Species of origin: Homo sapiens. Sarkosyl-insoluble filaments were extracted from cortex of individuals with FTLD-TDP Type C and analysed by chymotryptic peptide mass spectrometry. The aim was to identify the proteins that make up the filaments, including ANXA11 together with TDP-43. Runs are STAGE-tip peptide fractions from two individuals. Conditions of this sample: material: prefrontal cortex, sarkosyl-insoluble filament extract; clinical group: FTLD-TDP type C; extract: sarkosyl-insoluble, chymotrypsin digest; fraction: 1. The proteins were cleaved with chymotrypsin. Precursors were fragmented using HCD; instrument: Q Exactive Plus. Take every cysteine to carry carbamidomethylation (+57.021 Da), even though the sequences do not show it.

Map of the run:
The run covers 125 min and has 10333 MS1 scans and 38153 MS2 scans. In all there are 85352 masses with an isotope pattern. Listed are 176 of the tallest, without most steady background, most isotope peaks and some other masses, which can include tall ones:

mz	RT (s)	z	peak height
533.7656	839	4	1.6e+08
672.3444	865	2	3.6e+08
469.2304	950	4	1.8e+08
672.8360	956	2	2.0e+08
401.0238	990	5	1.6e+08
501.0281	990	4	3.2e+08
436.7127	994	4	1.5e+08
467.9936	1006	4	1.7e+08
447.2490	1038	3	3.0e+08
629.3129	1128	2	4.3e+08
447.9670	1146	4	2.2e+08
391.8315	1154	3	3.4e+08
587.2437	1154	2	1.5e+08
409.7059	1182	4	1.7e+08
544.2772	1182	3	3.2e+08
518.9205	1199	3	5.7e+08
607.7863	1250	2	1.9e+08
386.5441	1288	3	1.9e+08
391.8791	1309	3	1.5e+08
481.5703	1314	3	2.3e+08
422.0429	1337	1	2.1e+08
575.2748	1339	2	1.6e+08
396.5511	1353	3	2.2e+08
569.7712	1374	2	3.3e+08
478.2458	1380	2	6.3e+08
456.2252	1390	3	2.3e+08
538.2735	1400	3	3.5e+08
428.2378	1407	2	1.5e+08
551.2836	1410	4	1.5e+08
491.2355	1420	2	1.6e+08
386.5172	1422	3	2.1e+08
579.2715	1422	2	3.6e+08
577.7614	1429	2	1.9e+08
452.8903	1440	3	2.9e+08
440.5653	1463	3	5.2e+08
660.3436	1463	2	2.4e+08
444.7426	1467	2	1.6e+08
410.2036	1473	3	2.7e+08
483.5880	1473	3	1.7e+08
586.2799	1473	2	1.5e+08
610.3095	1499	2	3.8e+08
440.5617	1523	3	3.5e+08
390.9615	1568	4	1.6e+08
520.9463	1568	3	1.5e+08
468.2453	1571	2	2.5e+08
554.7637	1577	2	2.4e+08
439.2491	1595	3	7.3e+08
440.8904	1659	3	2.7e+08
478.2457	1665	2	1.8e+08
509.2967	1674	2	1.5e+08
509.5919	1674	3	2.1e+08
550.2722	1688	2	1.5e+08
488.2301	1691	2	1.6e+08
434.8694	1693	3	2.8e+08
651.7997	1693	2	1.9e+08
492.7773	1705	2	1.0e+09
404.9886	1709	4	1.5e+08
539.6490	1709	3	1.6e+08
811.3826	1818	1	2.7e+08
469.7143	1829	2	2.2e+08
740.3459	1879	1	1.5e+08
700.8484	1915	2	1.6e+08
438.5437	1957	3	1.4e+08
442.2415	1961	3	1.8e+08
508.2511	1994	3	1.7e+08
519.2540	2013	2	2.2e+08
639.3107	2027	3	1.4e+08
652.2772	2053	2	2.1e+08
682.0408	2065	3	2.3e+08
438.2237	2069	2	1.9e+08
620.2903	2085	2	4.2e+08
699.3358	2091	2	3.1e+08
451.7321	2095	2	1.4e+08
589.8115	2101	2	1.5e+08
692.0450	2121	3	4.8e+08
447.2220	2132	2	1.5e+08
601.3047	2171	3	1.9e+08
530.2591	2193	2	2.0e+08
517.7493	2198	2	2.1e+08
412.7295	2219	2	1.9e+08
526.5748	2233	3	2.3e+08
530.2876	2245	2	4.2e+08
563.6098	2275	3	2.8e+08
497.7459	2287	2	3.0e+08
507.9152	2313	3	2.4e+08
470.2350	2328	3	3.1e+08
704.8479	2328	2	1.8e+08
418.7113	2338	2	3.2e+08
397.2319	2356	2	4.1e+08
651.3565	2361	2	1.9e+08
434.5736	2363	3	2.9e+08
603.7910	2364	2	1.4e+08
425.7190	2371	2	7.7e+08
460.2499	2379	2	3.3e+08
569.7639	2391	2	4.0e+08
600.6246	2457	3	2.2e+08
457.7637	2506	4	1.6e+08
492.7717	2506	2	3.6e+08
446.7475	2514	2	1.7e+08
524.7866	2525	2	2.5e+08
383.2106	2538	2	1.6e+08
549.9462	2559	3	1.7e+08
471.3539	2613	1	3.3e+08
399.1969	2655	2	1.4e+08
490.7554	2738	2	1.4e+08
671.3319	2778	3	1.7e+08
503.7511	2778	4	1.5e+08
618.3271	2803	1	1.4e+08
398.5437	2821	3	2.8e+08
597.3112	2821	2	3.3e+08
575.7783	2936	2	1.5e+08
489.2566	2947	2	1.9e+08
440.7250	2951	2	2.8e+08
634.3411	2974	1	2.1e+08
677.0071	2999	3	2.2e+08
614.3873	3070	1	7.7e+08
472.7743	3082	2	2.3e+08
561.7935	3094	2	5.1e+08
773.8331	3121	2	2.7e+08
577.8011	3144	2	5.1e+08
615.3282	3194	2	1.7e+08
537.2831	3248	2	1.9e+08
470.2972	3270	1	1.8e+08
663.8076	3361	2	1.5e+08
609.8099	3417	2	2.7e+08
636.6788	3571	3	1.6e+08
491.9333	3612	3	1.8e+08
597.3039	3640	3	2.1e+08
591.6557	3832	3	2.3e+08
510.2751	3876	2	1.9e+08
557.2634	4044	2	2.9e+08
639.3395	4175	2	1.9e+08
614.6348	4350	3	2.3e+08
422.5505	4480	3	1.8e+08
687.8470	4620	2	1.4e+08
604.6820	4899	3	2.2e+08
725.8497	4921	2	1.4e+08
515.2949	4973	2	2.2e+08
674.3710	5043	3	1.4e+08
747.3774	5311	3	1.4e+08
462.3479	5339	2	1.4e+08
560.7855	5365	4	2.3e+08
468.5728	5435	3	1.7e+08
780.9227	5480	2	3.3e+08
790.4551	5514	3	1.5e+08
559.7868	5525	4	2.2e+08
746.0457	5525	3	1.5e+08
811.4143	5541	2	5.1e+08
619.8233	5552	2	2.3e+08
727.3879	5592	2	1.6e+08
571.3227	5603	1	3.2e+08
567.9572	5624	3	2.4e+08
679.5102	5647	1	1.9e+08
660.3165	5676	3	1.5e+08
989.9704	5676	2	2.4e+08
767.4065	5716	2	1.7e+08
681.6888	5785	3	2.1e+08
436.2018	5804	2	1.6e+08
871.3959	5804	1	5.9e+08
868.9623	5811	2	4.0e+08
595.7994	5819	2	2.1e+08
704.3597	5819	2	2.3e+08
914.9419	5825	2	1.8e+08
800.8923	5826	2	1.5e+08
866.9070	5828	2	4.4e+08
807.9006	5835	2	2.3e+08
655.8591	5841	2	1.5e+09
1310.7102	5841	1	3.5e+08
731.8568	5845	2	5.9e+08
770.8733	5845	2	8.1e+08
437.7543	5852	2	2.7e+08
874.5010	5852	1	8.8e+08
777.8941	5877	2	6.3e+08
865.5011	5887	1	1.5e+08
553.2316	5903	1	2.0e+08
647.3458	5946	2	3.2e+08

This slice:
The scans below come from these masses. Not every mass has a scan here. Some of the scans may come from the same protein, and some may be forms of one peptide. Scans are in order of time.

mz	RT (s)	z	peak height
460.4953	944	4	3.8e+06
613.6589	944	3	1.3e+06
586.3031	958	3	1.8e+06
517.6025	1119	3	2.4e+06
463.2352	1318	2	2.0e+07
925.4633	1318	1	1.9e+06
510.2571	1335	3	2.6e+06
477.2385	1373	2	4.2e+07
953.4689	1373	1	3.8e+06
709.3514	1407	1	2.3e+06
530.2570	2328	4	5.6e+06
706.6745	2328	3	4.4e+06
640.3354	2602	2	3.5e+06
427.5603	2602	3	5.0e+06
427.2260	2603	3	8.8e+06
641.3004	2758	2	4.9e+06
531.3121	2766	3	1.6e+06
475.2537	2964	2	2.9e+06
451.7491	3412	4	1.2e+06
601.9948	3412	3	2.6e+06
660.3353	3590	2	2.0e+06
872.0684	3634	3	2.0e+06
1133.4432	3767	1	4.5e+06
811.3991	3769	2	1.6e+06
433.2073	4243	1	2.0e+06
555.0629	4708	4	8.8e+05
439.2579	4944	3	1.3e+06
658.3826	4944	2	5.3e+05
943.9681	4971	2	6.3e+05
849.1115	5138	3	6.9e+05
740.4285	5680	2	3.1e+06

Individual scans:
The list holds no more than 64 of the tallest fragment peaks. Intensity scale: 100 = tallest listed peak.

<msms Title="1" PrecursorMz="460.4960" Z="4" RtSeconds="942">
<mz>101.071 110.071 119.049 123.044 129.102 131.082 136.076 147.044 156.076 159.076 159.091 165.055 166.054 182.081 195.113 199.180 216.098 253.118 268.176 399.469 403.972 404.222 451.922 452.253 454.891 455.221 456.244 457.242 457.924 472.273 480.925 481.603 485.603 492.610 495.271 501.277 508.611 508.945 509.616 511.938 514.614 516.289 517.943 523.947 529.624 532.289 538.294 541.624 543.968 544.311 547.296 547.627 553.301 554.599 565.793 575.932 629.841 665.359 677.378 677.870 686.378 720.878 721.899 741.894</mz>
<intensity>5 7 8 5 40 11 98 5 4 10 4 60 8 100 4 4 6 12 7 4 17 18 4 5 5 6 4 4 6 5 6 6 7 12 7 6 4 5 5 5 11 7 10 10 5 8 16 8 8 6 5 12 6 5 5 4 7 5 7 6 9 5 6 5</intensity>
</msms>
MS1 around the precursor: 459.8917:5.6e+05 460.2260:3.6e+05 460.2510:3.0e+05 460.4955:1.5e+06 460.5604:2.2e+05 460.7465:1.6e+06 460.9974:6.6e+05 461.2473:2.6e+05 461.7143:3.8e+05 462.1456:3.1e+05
Proposed sequence: ASKARTEKEEKLSQAY (confidence 90%)
What each peak is: 101.07 = Q immonium; 131.08 = a2; 136.08 = Y immonium; 159.08 = b2; 182.08 = y1; 216.10 = int(SQ); 253.12 = y2; 457.92 = b12^3; 501.28 = b9^2; 529.62 = b14^3; 553.30 = b15^3; 565.79 = b10^2; 629.84 = b11^2; 677.38 = b12-18^2; 677.87 = b12-17^2; 686.38 = b12^2

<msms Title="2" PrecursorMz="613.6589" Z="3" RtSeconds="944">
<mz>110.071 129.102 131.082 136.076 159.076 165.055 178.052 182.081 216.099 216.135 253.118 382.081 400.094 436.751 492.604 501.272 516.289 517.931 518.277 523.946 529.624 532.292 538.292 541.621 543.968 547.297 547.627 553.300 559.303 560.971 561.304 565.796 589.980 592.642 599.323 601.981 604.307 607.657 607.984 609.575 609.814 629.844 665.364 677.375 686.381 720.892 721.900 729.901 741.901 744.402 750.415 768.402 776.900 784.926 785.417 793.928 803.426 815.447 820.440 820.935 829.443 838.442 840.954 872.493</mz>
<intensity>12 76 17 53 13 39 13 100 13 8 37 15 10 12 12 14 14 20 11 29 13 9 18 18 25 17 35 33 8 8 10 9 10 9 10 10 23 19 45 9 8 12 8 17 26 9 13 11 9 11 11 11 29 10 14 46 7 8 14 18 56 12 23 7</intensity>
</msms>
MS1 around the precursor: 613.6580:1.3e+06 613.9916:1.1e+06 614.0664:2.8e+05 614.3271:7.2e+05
The same neutral mass as scan 1, at another charge and at about the same time. Shared peaks include that scan's b2, b9^2, b10^2, b11^2, b12^2, y1 and y2.
Proposed sequence: ASKARTEKEEKLSQAY (confidence 99%)
What each peak is: 131.08 = a2; 136.08 = Y immonium; 159.08 = b2; 182.08 = y1; 216.10 = int(SQ); 216.14 = int(SK); 253.12 = y2; 436.75 = b8^2; 501.27 = b9^2; 560.97 = y14^3; 561.30 = y14^3 M+1; 565.80 = b10^2; 589.98 = y15^3; 607.66 = parent-18^3; 607.98 = parent-17^3; 629.84 = b11^2; 677.38 = b12-18^2; 686.38 = b12^2; 720.89 = b13-18^2; 729.90 = b13^2; 744.40 = b7; 776.90 = y13^2; 784.93 = b14-18^2; 785.42 = b14-17^2; 793.93 = b14^2; 820.44 = b15-18^2; 820.94 = b15-17^2; 829.44 = b15^2; 838.44 = y7; 840.95 = y14^2; 872.49 = b8

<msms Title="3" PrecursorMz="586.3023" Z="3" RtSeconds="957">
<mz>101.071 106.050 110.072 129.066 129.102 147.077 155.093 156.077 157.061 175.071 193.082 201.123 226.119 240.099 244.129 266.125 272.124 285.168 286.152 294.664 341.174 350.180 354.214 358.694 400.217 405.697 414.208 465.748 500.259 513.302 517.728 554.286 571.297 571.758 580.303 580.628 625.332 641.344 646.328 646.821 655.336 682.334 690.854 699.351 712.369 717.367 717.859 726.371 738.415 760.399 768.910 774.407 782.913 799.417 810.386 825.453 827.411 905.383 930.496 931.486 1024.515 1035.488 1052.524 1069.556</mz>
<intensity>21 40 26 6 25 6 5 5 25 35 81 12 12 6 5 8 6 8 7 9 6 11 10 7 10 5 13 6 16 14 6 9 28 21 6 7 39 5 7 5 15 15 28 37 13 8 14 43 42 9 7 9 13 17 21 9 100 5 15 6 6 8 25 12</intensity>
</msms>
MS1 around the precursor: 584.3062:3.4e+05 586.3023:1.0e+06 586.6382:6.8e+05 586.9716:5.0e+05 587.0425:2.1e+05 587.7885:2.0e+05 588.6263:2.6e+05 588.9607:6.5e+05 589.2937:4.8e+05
Proposed sequence: QRSQAQQPQKEAALSS (confidence 99%)
What each peak is: 101.07 = a1; 106.05 = y1; 175.07 = y2-18; 193.08 = y2; 201.12 = int(LS); 226.12 = int(QP); 272.12 = int(EAA); 285.17 = b2; 286.15 = b5^2; 341.17 = b6-18^2; 350.18 = b6^2; 354.21 = int(PQK); 400.22 = int(KEAA); 405.70 = b7-17^2; 414.21 = b7^2; 465.75 = y9^2; 500.26 = b4; 571.30 = b5; 580.30 = parent-18^3; 580.63 = parent-17^3; 625.33 = int(PQKEAA); 646.33 = b11-18^2; 646.82 = b11-17^2; 655.34 = b11^2; 682.33 = b6-17; 690.85 = b12^2; 699.35 = b6; 717.37 = b13-18^2; 717.86 = b13-17^2; 726.37 = b13^2; 774.41 = b14-17^2; 782.91 = b14^2; 799.42 = a7; 810.39 = b7-17; 827.41 = b7; 930.50 = y9; 1035.49 = b9-17; 1052.52 = b9

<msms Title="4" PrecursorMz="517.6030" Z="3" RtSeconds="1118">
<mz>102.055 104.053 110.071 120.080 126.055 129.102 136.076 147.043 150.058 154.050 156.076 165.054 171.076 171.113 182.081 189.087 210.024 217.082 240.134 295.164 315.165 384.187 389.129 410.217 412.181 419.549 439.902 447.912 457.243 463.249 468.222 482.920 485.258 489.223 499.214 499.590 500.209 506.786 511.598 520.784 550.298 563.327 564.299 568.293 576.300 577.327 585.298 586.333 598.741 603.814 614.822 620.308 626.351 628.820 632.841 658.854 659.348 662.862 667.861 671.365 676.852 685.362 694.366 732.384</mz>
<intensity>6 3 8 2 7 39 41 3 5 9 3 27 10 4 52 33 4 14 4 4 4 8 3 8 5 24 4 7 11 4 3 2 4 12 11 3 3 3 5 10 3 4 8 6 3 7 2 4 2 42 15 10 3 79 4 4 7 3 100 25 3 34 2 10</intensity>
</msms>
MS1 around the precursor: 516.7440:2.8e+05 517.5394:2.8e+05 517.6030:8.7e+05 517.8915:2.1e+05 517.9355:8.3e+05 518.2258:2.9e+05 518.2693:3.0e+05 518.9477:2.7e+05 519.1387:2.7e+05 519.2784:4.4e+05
Proposed sequence: SEKAARARQEELY (confidence 99%)
What each peak is: 102.06 = E immonium; 136.08 = Y immonium; 182.08 = y1; 189.09 = a2; 217.08 = b2; 295.16 = y2; 511.60 = parent-18^3; 564.30 = b10^2; 568.29 = y9^2; 603.81 = y10^2; 620.31 = b11-17^2; 628.82 = b11^2; 658.85 = y11-18^2; 659.35 = y11-17^2; 667.86 = y11^2; 676.85 = b12-17^2; 685.36 = b12^2; 732.38 = y12^2

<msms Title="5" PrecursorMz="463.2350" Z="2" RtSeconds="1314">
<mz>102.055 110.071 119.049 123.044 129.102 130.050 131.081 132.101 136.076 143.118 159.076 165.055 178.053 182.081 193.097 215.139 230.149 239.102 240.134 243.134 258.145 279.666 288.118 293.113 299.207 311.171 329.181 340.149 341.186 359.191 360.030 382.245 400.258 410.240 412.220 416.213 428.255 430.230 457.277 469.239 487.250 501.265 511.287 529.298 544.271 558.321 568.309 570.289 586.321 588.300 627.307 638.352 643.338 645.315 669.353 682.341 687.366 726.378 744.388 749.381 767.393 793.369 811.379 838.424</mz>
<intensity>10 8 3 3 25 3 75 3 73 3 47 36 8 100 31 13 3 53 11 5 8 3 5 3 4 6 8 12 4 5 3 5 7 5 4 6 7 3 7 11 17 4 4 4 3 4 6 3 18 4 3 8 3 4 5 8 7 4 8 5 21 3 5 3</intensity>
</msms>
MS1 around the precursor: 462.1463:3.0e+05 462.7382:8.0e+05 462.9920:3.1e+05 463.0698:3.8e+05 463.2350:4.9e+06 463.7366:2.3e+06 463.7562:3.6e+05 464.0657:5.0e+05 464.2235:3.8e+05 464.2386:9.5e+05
Proposed sequence: SAEKAVTGY (confidence 99%)
What each peak is: 102.06 = E immonium; 131.08 = a2; 136.08 = Y immonium; 159.08 = b2; 182.08 = y1; 230.15 = int(EK-28); 239.10 = y2; 240.13 = int(EK-18); 258.15 = int(EK); 288.12 = b3; 299.21 = int(KAV); 311.17 = int(AEK-18); 329.18 = int(AEK); 340.15 = y3; 400.26 = int(KAVT); 416.21 = b4; 469.24 = b5-18; 487.25 = b5; 558.32 = a6; 568.31 = b6-18; 586.32 = b6; 638.35 = y6; 669.35 = b7-18; 687.37 = b7; 726.38 = b8-18; 744.39 = b8; 749.38 = y7-18; 767.39 = y7; 838.42 = y8

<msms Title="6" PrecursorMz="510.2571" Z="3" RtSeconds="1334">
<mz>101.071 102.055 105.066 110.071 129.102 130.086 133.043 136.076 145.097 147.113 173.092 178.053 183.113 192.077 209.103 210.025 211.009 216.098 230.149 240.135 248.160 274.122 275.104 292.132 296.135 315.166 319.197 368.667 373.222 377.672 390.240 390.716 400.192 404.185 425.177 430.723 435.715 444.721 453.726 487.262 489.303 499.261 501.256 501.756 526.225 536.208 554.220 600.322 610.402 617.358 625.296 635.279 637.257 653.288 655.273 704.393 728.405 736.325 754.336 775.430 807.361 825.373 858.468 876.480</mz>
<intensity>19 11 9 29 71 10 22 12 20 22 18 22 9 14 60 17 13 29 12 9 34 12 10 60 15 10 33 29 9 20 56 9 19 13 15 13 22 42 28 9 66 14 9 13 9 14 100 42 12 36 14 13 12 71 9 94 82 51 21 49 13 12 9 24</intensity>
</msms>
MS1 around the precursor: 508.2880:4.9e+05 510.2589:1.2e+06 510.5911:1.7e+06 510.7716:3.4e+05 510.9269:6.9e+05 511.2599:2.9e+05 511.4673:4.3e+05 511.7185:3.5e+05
Proposed sequence: AHSEEVTASQVAATK (confidence 99%)
What each peak is: 101.07 = Q immonium; 102.06 = E immonium; 110.07 = H immonium; 129.10 = y1-18; 130.09 = y1-17; 145.10 = int(TA-28); 147.11 = y1; 173.09 = int(TA); 209.10 = b2; 216.10 = int(SQ); 230.15 = y2-18; 248.16 = y2; 296.14 = b3; 315.17 = int(SQV); 319.20 = y3; 368.67 = b7-18^2; 377.67 = b7^2; 404.19 = b8-18^2; 425.18 = b4; 489.30 = y5; 526.23 = a5; 536.21 = b5-18; 554.22 = b5; 617.36 = y6; 625.30 = a6; 635.28 = b6-18; 653.29 = b6; 704.39 = y7; 736.33 = b7-18; 754.34 = b7; 775.43 = y8; 807.36 = b8-18; 825.37 = b8; 858.47 = y9-18; 876.48 = y9

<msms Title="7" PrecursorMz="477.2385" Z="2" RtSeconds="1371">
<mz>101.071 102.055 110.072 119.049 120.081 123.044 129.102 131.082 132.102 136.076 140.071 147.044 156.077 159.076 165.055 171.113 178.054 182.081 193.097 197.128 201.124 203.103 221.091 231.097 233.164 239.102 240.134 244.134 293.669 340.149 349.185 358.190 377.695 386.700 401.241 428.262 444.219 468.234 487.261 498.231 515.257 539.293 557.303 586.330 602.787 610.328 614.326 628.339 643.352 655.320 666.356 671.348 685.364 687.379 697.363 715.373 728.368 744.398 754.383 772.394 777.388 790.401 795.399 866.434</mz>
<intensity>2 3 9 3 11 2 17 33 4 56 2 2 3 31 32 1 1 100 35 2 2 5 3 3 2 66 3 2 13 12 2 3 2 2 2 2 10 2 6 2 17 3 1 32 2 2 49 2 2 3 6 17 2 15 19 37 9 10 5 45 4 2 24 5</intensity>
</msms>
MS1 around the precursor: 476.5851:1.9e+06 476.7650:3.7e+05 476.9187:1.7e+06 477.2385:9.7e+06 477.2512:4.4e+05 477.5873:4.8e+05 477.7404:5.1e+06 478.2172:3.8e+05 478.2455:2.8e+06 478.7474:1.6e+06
Proposed sequence: SAERAVTGY (confidence 99%)
What each peak is: 102.06 = E immonium; 131.08 = a2; 136.08 = Y immonium; 159.08 = b2; 171.11 = int(AV); 182.08 = y1; 201.12 = int(VT); 221.09 = y2-18; 239.10 = y2; 340.15 = y3; 349.19 = b7-18^2; 358.19 = b7^2; 377.70 = b8-18^2; 386.70 = b8^2; 428.26 = int(RAVT); 444.22 = b4; 468.23 = parent-18^2; 487.26 = a5; 498.23 = b5-17; 515.26 = b5; 586.33 = a6; 614.33 = b6; 666.36 = y6; 687.38 = a7; 697.36 = b7-18; 715.37 = b7; 744.40 = a8; 754.38 = b8-18; 772.39 = b8; 777.39 = y7-18; 795.40 = y7; 866.43 = y8

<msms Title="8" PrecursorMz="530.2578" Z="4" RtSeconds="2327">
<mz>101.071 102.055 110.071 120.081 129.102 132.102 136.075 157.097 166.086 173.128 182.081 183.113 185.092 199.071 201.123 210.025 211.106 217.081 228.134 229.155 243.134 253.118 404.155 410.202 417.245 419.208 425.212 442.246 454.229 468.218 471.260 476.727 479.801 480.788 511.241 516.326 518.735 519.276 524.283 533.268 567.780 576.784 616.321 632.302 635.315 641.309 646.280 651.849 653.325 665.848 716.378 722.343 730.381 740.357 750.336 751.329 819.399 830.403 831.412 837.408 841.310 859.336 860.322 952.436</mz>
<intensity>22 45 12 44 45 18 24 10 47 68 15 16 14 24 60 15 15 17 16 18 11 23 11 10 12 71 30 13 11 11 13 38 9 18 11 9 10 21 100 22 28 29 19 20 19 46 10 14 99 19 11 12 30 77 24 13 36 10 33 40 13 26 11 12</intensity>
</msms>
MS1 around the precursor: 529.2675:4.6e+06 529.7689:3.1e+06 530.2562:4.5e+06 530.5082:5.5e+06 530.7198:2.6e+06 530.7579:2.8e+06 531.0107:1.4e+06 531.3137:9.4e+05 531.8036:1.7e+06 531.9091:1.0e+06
Proposed sequence: LNKDTHDQLSEPSEVRSY (confidence 99%)
What each peak is: 101.07 = Q immonium; 102.06 = E immonium; 110.07 = H immonium; 136.08 = Y immonium; 157.10 = int(PS-28); 173.13 = int(LS-28); 182.08 = y1; 183.11 = int(LS-18); 185.09 = int(PS); 199.07 = int(DT-18); 201.12 = int(LS); 211.11 = b2-17; 217.08 = int(DT); 228.13 = b2; 410.20 = y7-18^2; 419.21 = y7^2; 425.21 = y3; 454.23 = b4-17; 468.22 = b8-17^2; 471.26 = b4; 476.73 = b8^2; 518.74 = y9-17^2; 524.28 = y4; 533.27 = b9^2; 567.78 = b10-18^2; 576.78 = b10^2; 632.30 = b11-18^2; 635.32 = y5-18; 641.31 = b11^2; 653.33 = y5; 722.34 = y6-18; 740.36 = y6; 819.40 = y7-18; 837.41 = y7

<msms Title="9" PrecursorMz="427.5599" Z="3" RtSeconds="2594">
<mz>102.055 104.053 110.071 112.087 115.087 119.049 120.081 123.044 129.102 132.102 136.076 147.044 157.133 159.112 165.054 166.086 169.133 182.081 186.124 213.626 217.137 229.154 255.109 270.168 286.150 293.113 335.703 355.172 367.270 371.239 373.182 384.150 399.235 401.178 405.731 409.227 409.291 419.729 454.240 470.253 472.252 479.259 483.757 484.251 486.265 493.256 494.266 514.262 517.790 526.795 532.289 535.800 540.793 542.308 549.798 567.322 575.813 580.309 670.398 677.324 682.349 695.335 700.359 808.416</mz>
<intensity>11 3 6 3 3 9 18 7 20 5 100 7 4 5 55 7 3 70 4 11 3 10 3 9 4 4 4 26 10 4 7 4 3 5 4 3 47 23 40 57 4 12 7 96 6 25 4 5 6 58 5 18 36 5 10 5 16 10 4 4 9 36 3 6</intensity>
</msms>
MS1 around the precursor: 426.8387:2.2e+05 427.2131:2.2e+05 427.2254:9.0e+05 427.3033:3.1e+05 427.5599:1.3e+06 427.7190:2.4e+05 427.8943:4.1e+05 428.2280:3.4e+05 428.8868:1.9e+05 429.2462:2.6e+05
Proposed sequence: ESRVIDRELY picked at isotope +1 (confidence 99%)
What each peak is: 102.06 = a1; 112.09 = R-17 immonium; 136.08 = Y immonium; 182.08 = y1; 286.15 = int(RE); 355.17 = b3-18; 373.18 = b3; 399.24 = int(REL); 401.18 = int(DRE); 419.73 = b7-18^2; 472.25 = b4; 484.25 = b8-18^2; 493.26 = b8^2; 514.26 = int(IDRE); 540.79 = b9-18^2; 549.80 = b9^2; 567.32 = b5-18; 575.81 = y9^2; 580.31 = y4; 677.32 = y5-18; 682.35 = b6-18; 695.34 = y5; 700.36 = b6; 808.42 = y6

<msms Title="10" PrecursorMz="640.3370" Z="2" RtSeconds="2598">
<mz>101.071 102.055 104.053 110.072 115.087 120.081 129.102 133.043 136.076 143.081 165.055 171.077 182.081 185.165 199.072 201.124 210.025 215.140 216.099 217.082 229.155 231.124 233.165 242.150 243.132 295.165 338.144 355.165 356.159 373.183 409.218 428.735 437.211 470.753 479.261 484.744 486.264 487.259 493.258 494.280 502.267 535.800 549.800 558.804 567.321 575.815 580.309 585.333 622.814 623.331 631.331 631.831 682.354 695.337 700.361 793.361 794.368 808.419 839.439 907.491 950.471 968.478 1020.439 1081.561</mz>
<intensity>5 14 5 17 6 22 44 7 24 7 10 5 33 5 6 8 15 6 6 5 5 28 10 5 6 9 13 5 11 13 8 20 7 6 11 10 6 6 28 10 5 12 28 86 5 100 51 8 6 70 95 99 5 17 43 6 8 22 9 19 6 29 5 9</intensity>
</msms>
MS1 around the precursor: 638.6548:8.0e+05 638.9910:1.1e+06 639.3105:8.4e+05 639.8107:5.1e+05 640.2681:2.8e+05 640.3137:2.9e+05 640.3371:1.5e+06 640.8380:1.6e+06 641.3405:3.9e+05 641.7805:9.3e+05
Proposed sequence: ESRVIDRELY (confidence 99%)
What each peak is: 102.06 = a1; 136.08 = Y immonium; 182.08 = y1; 199.07 = b2-18; 215.14 = int(EL-28); 217.08 = b2; 243.13 = int(EL); 295.17 = y2; 356.16 = b3-17; 373.18 = b3; 428.74 = b7^2; 484.74 = b8-17^2; 493.26 = b8^2; 549.80 = b9^2; 567.32 = b5-18; 575.82 = y9^2; 580.31 = y4; 585.33 = b5; 631.33 = parent-18^2; 631.83 = parent-18^2 M+1; 682.35 = b6-18; 695.34 = y5; 700.36 = b6; 808.42 = y6; 839.44 = b7-17; 907.49 = y7; 968.48 = b8-17; 1081.56 = b9-17

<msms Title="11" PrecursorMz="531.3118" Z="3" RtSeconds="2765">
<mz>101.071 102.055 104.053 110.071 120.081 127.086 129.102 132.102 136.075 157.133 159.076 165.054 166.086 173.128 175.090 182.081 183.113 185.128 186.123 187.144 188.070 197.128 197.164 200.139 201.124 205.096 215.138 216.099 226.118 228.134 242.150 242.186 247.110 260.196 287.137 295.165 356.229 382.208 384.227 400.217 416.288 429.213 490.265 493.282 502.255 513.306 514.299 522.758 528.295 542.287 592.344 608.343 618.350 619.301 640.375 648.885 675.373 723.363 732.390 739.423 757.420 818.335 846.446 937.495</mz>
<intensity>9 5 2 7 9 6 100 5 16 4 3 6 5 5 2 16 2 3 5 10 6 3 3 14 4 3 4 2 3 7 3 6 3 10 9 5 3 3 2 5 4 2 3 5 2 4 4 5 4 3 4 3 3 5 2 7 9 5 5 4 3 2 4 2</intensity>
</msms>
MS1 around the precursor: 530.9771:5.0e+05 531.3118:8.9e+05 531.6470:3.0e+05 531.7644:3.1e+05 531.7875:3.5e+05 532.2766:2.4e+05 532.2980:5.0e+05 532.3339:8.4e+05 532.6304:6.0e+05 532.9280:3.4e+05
Proposed sequence: IKNLGKTIDNKALY picked at isotope +1 (confidence 99%)
What each peak is: 136.08 = Y immonium; 182.08 = y1; 242.19 = b2; 295.17 = y2; 356.23 = b3; 493.28 = y13^3; 608.34 = y5; 618.35 = y11^2; 640.38 = b12-17^2; 648.89 = b12^2; 675.37 = y12^2; 723.36 = y6; 739.42 = y13^2; 937.50 = y8

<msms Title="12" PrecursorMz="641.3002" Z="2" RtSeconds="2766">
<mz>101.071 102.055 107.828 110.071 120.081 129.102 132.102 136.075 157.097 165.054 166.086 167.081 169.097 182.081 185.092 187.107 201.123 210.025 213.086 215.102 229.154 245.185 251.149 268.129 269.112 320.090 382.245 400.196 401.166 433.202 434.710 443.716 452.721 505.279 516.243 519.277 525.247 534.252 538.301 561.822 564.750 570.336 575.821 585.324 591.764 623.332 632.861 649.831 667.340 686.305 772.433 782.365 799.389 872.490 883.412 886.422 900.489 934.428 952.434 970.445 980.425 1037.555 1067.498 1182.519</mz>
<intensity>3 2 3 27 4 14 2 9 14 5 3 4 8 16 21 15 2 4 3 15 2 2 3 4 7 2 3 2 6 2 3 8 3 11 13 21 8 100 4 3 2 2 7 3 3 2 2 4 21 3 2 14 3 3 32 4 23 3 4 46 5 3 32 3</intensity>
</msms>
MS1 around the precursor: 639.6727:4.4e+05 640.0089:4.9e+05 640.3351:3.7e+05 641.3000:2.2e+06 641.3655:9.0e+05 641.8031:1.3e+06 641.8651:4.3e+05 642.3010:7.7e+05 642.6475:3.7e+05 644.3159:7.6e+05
Proposed sequence: VDPSTDERLSY (confidence 99%)
What each peak is: 102.06 = E immonium; 136.08 = Y immonium; 157.10 = int(PS-28); 167.08 = int(PS-18); 182.08 = y1; 185.09 = int(PS); 187.11 = a2; 201.12 = int(LS); 213.09 = int(DP); 215.10 = b2; 269.11 = y2; 401.17 = int(DPST); 433.20 = y7-18^2; 525.25 = y9-18^2; 534.25 = y9^2; 538.30 = y4; 591.76 = y10^2; 667.34 = y5; 686.31 = int(PSTDER); 782.37 = y6; 883.41 = y7; 952.43 = y8-18; 970.45 = y8; 1067.50 = y9; 1182.52 = y10

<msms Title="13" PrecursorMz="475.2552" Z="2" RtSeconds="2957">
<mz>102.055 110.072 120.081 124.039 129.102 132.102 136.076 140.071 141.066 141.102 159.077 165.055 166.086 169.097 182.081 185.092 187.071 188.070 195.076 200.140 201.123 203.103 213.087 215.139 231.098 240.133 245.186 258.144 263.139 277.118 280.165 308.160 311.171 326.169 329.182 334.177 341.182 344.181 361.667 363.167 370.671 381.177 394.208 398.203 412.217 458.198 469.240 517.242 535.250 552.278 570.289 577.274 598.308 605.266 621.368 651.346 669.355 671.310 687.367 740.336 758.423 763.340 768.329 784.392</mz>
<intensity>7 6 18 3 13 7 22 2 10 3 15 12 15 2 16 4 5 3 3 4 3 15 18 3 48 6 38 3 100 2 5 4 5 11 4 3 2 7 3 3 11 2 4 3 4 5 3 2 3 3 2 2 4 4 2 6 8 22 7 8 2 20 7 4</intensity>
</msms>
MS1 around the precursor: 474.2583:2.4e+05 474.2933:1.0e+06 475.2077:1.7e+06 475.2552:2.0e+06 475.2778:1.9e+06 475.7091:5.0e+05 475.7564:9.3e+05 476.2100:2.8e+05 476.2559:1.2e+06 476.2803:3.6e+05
Proposed sequence: EKATVSAPF (confidence 80%) / none of these (confidence 20%)
What each peak is: 102.06 = a1; 120.08 = F immonium; 166.09 = y1; 240.13 = b2-18; 258.14 = b2; 263.14 = y2; 311.17 = b3-18; 329.18 = b3; 334.18 = y3; 412.22 = b4-18; 669.36 = b7-18; 687.37 = b7

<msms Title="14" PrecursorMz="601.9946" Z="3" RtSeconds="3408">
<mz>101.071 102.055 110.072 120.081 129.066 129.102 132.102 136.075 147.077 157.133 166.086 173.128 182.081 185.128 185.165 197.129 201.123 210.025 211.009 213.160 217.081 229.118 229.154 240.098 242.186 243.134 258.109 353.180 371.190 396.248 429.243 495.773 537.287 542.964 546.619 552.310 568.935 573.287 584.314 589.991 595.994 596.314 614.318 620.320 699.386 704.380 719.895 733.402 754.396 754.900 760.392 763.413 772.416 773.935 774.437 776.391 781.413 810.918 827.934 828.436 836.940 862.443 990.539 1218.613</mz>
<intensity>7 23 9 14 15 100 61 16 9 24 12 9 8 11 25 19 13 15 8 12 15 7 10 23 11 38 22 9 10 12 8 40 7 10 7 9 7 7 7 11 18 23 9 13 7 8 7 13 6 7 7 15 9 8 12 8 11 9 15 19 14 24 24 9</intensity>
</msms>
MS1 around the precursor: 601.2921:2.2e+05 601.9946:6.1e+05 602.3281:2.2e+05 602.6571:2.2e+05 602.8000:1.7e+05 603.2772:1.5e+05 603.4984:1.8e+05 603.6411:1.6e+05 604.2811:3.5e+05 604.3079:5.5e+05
Proposed sequence: EQLKDGKTTVKDLSEL (confidence 90%)
What each peak is: 101.07 = Q immonium; 102.06 = a1; 132.10 = y1; 240.10 = b2-18; 243.13 = y2-18; 258.11 = b2; 353.18 = b3-18; 371.19 = b3; 429.24 = int(KDGK); 595.99 = parent-18^3; 596.31 = parent-17^3; 614.32 = b5; 704.38 = y6; 719.90 = b13-18^2; 763.41 = b14-18^2; 772.42 = b14^2; 773.94 = y14^2; 774.44 = y14^2 M+1; 781.41 = b7-18; 827.93 = b15-18^2; 828.44 = b15-17^2; 836.94 = b15^2

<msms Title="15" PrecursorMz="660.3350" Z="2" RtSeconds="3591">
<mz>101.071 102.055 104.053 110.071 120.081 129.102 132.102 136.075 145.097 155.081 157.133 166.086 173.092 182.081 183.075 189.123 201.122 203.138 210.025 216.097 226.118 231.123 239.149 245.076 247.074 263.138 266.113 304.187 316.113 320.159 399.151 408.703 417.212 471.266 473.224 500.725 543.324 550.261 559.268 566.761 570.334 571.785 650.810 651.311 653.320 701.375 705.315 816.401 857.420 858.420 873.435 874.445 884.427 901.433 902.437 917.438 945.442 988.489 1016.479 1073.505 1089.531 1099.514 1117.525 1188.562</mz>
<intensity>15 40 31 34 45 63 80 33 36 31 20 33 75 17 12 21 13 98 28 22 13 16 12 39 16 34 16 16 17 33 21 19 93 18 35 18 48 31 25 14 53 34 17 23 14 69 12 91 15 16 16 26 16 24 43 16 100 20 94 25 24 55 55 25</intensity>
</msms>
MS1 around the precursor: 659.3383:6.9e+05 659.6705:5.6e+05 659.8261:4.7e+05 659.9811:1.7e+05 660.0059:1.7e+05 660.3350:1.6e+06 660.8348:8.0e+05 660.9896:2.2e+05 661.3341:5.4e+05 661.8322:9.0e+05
Proposed sequence: VRSQVMDEATAL (confidence 99%)
What each peak is: 101.07 = Q immonium; 102.06 = E immonium; 104.05 = M immonium; 132.10 = y1; 145.10 = int(AT-28); 155.08 = int(AT-18); 173.09 = int(AT); 203.14 = y2; 216.10 = int(SQ); 239.15 = b2-17; 245.08 = int(DE); 247.07 = int(MD); 304.19 = y3; 316.11 = int(DEA); 408.70 = b7^2; 471.27 = b4; 473.22 = b8^2; 550.26 = b10-18^2; 559.27 = b10^2; 570.33 = b5; 701.38 = b6; 816.40 = b7; 945.44 = b8; 988.49 = a9; 1016.48 = b9; 1089.53 = a10; 1099.51 = b10-18; 1117.53 = b10; 1188.56 = b11

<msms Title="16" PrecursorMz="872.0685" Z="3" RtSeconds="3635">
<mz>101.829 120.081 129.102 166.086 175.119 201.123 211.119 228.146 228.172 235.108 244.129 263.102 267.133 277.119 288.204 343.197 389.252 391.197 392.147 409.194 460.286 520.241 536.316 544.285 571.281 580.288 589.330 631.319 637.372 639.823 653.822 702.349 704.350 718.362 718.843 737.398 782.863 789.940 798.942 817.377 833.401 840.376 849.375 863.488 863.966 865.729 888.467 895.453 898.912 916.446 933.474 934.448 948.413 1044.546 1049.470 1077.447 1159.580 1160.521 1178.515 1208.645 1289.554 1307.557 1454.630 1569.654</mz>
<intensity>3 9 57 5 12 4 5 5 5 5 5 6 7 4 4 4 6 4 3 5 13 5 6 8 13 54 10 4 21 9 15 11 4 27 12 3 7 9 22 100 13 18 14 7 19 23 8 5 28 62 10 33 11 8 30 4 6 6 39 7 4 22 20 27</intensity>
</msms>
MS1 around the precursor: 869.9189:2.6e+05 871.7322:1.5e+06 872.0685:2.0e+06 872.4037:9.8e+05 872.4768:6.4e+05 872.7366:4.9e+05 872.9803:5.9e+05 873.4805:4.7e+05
Proposed sequence: ARQSTSADVKDFEEDTDEEATLR picked at isotope +1 (confidence 99%)
What each peak is: 120.08 = F immonium; 175.12 = y1; 211.12 = b2-17; 228.15 = b2; 228.17 = int(VK); 235.11 = int(DF-28); 244.13 = int(KD); 263.10 = int(DF); 277.12 = int(FE); 288.20 = y2; 343.20 = int(DVK); 389.25 = y3; 391.20 = int(KDF); 392.15 = int(DFE); 409.19 = b8^2; 460.29 = y4; 520.24 = int(KDFE); 544.29 = b5; 571.28 = b11-18^2; 580.29 = b11^2; 589.33 = y5; 631.32 = b6; 653.82 = b12^2; 702.35 = b7; 718.36 = y6; 782.86 = b14^2; 817.38 = b8; 833.40 = y7; 840.38 = b15^2; 849.38 = y14^2; 865.73 = parent-18^3; 898.91 = y15^2; 916.45 = b9; 934.45 = y8; 948.41 = b17^2; 1044.55 = b10; 1049.47 = y9; 1077.45 = b19^2; 1159.58 = b11; 1160.52 = y10-18; 1178.52 = y10; 1289.55 = y11-18; 1307.56 = y11; 1454.63 = y12; 1569.65 = y13

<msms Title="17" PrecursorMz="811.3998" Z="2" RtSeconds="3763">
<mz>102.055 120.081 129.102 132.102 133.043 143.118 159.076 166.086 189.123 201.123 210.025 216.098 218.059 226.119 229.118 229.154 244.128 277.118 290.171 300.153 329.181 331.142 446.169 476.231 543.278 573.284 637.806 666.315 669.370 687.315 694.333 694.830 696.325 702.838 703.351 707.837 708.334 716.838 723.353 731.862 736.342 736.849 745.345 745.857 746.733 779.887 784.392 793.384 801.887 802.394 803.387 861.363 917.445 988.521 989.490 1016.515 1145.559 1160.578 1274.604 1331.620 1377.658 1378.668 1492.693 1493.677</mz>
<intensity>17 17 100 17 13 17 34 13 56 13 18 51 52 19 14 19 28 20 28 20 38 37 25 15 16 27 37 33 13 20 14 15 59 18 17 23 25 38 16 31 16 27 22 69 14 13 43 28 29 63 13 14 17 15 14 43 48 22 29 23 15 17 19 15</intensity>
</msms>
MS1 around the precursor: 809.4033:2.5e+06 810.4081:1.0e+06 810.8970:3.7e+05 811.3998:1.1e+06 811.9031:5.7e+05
Proposed sequence: KDALDRSMVEEGTGL picked at isotope +1 (confidence 99%)
What each peak is: 102.06 = E immonium; 132.10 = y1; 159.08 = int(GT); 189.12 = y2; 201.12 = int(LD-28); 216.10 = int(GTG); 226.12 = b2-18; 229.12 = int(LD); 244.13 = b2; 290.17 = y3; 300.15 = int(DAL); 329.18 = y4-18; 476.23 = y5; 543.28 = b5; 573.28 = b10^2; 637.81 = b11^2; 666.32 = b12^2; 707.84 = b13-18^2; 708.33 = b13-18^2 M+1; 716.84 = b13^2; 736.34 = b14-18^2; 736.85 = b14-18^2 M+1; 745.35 = b14^2; 801.89 = parent-18^2; 802.39 = parent-18^2 M+1; 917.45 = b8; 988.52 = a9; 1016.52 = b9; 1145.56 = b10; 1274.60 = b11; 1331.62 = b12; 1377.66 = y13; 1378.67 = y13 M+1; 1492.69 = y14

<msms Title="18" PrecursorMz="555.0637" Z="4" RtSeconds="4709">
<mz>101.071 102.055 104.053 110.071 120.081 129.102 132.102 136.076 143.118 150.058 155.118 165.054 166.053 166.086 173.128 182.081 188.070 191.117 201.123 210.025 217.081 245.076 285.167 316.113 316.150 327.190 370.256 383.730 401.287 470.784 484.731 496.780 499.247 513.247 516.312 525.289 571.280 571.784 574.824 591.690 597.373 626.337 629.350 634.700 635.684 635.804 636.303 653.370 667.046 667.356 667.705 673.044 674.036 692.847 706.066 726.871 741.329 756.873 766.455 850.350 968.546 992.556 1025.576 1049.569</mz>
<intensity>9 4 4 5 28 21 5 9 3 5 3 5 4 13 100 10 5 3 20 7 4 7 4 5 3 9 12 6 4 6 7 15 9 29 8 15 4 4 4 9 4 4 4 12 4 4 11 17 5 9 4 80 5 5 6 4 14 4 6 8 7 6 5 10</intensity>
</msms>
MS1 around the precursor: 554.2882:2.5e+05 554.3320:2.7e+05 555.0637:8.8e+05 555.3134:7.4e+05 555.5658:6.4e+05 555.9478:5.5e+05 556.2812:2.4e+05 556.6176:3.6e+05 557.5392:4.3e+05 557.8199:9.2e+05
Proposed sequence: TVDEAVRKGLVGPELHDRLL (confidence 99%)
What each peak is: 102.06 = E immonium; 110.07 = H immonium; 132.10 = y1; 173.13 = a2; 201.12 = b2; 217.08 = int(DE-28); 245.08 = int(DE); 316.11 = int(DEA); 316.15 = b3; 327.19 = y5^2; 383.73 = y6^2; 401.29 = y3; 496.78 = y8^2; 516.31 = y4; 525.29 = y9^2; 574.82 = y10^2; 591.69 = y16^3; 634.70 = y17^3; 653.37 = y5; 673.04 = y18^3; 706.07 = y19^3; 766.46 = y6; 992.56 = y8; 1049.57 = y9

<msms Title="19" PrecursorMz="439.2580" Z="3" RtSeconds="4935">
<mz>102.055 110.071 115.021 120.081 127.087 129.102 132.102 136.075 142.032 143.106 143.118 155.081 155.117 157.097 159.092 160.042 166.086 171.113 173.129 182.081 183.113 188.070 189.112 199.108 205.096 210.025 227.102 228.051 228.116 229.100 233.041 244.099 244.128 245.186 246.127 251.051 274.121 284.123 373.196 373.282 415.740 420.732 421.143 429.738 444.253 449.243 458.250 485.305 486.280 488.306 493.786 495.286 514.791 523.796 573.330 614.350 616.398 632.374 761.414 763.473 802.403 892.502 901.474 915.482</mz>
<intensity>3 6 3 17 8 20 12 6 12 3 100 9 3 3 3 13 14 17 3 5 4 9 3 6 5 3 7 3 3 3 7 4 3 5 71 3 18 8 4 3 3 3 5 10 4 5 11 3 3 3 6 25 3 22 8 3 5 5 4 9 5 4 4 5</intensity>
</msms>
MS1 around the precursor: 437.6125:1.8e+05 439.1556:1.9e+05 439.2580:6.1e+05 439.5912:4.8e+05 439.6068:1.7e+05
Proposed sequence: GIVGPEFKDKLL (confidence 99%)
What each peak is: 102.06 = E immonium; 120.08 = F immonium; 127.09 = int(GP-28); 129.10 = int(VG-28); 132.10 = y1; 143.12 = a2; 155.08 = int(GP); 157.10 = int(VG); 171.11 = b2; 199.11 = int(PE-28); 227.10 = int(PE); 244.13 = int(KD); 245.19 = y2; 284.12 = int(GPE); 373.28 = y3; 485.31 = int(KDKL); 486.28 = y8-18^2; 488.31 = y4; 495.29 = y8^2; 514.79 = y9-18^2; 523.80 = y9^2; 573.33 = y10^2; 616.40 = y5; 763.47 = y6; 892.50 = y7

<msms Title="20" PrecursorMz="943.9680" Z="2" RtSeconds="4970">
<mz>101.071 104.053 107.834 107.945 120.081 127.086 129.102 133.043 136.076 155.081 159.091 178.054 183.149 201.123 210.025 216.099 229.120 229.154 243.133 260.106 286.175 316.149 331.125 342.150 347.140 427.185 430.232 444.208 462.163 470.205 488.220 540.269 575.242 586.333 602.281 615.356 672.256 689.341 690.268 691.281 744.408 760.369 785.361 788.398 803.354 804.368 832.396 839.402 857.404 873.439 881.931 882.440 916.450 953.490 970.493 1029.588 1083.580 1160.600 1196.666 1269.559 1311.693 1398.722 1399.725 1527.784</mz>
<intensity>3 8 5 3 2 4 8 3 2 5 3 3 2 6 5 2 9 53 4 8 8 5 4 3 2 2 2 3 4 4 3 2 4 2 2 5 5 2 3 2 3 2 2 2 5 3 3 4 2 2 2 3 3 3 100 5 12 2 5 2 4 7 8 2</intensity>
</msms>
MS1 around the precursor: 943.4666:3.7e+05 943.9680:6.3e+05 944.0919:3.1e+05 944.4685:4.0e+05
Proposed sequence: EVMQSDLIPEEQRAQL picked at isotope +1 (confidence 99%)
What each peak is: 101.07 = Q immonium; 104.05 = M immonium; 201.12 = a2; 216.10 = int(QS); 229.12 = b2; 243.13 = y2-17; 260.11 = int(MQ); 316.15 = int(SDL); 331.13 = int(QSD); 342.15 = b3-18; 347.14 = int(MQS); 444.21 = int(QSDL); 462.16 = int(MQSD); 470.21 = b4-18; 488.22 = b4; 575.24 = b5; 615.36 = y5; 672.26 = b6-18; 690.27 = b6; 744.41 = y6; 785.36 = b7-18; 803.35 = b7; 873.44 = y7; 916.45 = b8; 970.49 = y8; 1083.58 = y9; 1196.67 = y10; 1311.69 = y11; 1398.72 = y12; 1399.73 = y12 M+1

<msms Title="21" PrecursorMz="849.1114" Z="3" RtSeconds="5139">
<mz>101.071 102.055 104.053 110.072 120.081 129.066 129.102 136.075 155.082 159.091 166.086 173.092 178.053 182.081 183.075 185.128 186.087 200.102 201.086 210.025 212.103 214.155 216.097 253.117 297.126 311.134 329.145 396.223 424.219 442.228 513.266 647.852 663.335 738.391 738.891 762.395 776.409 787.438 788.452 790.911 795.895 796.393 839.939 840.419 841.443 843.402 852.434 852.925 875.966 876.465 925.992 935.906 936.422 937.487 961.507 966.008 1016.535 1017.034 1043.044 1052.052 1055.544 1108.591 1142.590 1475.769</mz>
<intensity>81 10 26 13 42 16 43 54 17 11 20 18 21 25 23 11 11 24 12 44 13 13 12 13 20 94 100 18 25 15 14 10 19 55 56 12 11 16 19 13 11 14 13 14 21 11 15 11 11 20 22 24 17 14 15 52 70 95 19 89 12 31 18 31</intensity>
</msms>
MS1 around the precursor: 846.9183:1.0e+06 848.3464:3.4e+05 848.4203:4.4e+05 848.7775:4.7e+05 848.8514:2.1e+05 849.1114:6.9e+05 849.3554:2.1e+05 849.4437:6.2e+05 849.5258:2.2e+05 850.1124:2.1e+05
Proposed sequence: EAQIATGGIIDPVHSHRVPVDVAY picked at isotope +1 (confidence 99%)
What each peak is: 101.07 = Q immonium; 102.06 = a1; 110.07 = H immonium; 136.08 = Y immonium; 173.09 = a2; 182.08 = y1; 183.08 = b2-18; 185.13 = int(IA); 200.10 = int(AQ); 201.09 = b2; 216.10 = int(TGG); 253.12 = y2; 311.13 = b3-18; 329.15 = b3; 424.22 = b4-18; 442.23 = b4; 513.27 = b5; 663.34 = y6; 738.39 = y13^2; 738.89 = y13^2 M+1; 762.40 = y7; 795.90 = y14^2; 796.39 = y14^2 M+1; 841.44 = b9; 852.43 = y15^2; 937.49 = y17^2; 966.01 = y18^2; 1016.54 = y19^2; 1017.03 = y19^2 M+1; 1043.04 = y20-18^2; 1052.05 = y20^2; 1055.54 = y9; 1108.59 = y21^2; 1142.59 = y10; 1475.77 = y13

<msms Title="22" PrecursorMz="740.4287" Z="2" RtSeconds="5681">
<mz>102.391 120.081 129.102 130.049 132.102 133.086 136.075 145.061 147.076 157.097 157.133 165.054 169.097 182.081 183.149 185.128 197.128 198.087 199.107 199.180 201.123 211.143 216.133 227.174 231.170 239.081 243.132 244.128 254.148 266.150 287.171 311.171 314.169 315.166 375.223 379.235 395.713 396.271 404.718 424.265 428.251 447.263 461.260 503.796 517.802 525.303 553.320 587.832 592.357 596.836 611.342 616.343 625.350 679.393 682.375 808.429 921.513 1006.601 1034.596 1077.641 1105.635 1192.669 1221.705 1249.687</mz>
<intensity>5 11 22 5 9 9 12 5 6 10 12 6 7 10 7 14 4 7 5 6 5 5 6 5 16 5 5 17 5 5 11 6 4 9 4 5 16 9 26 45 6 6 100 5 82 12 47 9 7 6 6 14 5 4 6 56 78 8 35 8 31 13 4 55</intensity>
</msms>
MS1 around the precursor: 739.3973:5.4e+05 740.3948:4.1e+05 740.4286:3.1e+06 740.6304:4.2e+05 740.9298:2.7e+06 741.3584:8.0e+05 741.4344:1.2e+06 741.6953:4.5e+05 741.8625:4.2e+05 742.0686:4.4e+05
Proposed sequence: RAPVPASELLASGVL (confidence 99%)
What each peak is: 129.10 = int(GV-28); 132.10 = y1; 145.06 = int(SG); 157.10 = int(GV); 157.13 = int(LA-28); 169.10 = int(AP); 185.13 = int(LA); 197.13 = int(PV); 199.18 = int(LL-28); 227.17 = int(LL); 231.17 = y2; 243.13 = int(EL); 244.13 = int(SGV); 315.17 = int(ASGV); 375.22 = y4; 395.71 = b8-18^2; 396.27 = a4; 404.72 = b8^2; 424.27 = b4; 428.25 = y5-18; 461.26 = b9^2; 517.80 = b10^2; 553.32 = b11^2; 587.83 = b12-18^2; 592.36 = b6; 596.84 = b12^2; 611.34 = int(PASELL); 616.34 = b13-18^2; 625.35 = b13^2; 679.39 = b7; 808.43 = b8; 921.51 = b9; 1006.60 = a10; 1034.60 = b10; 1077.64 = a11; 1105.64 = b11; 1192.67 = b12; 1249.69 = b13

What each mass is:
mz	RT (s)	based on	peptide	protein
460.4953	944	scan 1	ASKARTEKEEKLSQAY	LSM12
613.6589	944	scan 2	ASKARTEKEEKLSQAY	LSM12
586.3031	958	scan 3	QRSQAQQPQKEAALSS	LSM12
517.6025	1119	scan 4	SEKAARARQEELY	PLEC
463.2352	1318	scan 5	SAEKAVTGY	PLEC
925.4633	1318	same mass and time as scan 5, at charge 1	SAEKAVTGY	PLEC
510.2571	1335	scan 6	AHSEEVTASQVAATK	PLEC
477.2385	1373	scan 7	SAERAVTGY	PLEC (or a close relative)
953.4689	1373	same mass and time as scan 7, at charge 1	SAERAVTGY	PLEC (or a close relative)
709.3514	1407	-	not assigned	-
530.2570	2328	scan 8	LNKDTHDQLSEPSEVRSY	PLEC
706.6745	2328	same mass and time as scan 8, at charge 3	LNKDTHDQLSEPSEVRSY	PLEC
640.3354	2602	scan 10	ESRVIDRELY	PLEC
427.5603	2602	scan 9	ESRVIDRELY picked at isotope +1	PLEC
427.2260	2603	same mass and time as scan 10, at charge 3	ESRVIDRELY	PLEC
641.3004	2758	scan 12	VDPSTDERLSY	PLEC
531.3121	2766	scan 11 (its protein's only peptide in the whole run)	IKNLGKTIDNKALY picked at isotope +1	PABPC1L2A (rests on one peptide)
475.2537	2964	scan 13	EKATVSAPF (uncertain)	PLEC, if the peptide is right
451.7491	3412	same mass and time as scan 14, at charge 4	EQLKDGKTTVKDLSEL	PLEC
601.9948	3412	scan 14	EQLKDGKTTVKDLSEL	PLEC
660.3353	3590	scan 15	VRSQVMDEATAL	PLEC
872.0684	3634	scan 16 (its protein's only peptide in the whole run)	ARQSTSADVKDFEEDTDEEATLR picked at isotope +1	PABPC1L2A (rests on one peptide)
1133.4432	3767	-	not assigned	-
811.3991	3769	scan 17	KDALDRSMVEEGTGL picked at isotope +1	PLEC
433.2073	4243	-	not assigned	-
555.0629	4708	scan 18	TVDEAVRKGLVGPELHDRLL	PLEC
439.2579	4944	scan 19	GIVGPEFKDKLL	PLEC
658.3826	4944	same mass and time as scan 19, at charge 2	GIVGPEFKDKLL	PLEC
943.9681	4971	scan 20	EVMQSDLIPEEQRAQL picked at isotope +1	PLEC
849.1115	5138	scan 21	EAQIATGGIIDPVHSHRVPVDVAY picked at isotope +1	PLEC (or a close relative)
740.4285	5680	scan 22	RAPVPASELLASGVL	PLEC

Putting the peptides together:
- Scans 1, 2 and 3: 2 peptides of Protein LSM12 (LSM12, Q3MHD2). These scans cover residues 88-103 and 180-195 of its 195 residues.
- Scans 4, 5, 6, 7, 8, 9, 10, 12, 14, 15, 17, 18, 19, 20, 21 and 22: 15 peptides of Plectin (PLEC, Q15149). These scans cover residues 2747-2761, 2906-2914, 3125-3134, 3234-3242, 3350-3362, 3446-3460, 3466-3481, 3603-3626, 3726-3741, 3880-3899, 3966-3994, 4035-4046, 4131-4142 and 4584-4598 of its 4684 residues. 2 of the peptides could also come from a close relative. Scan 13 may belong here too.
- Scans 11 and 16: 2 peptides of Polyadenylate-binding protein 1-like 2 (PABPC1L2A, Q5JQF8). These scans cover residues 94-107 and 178-200 of its 200 residues.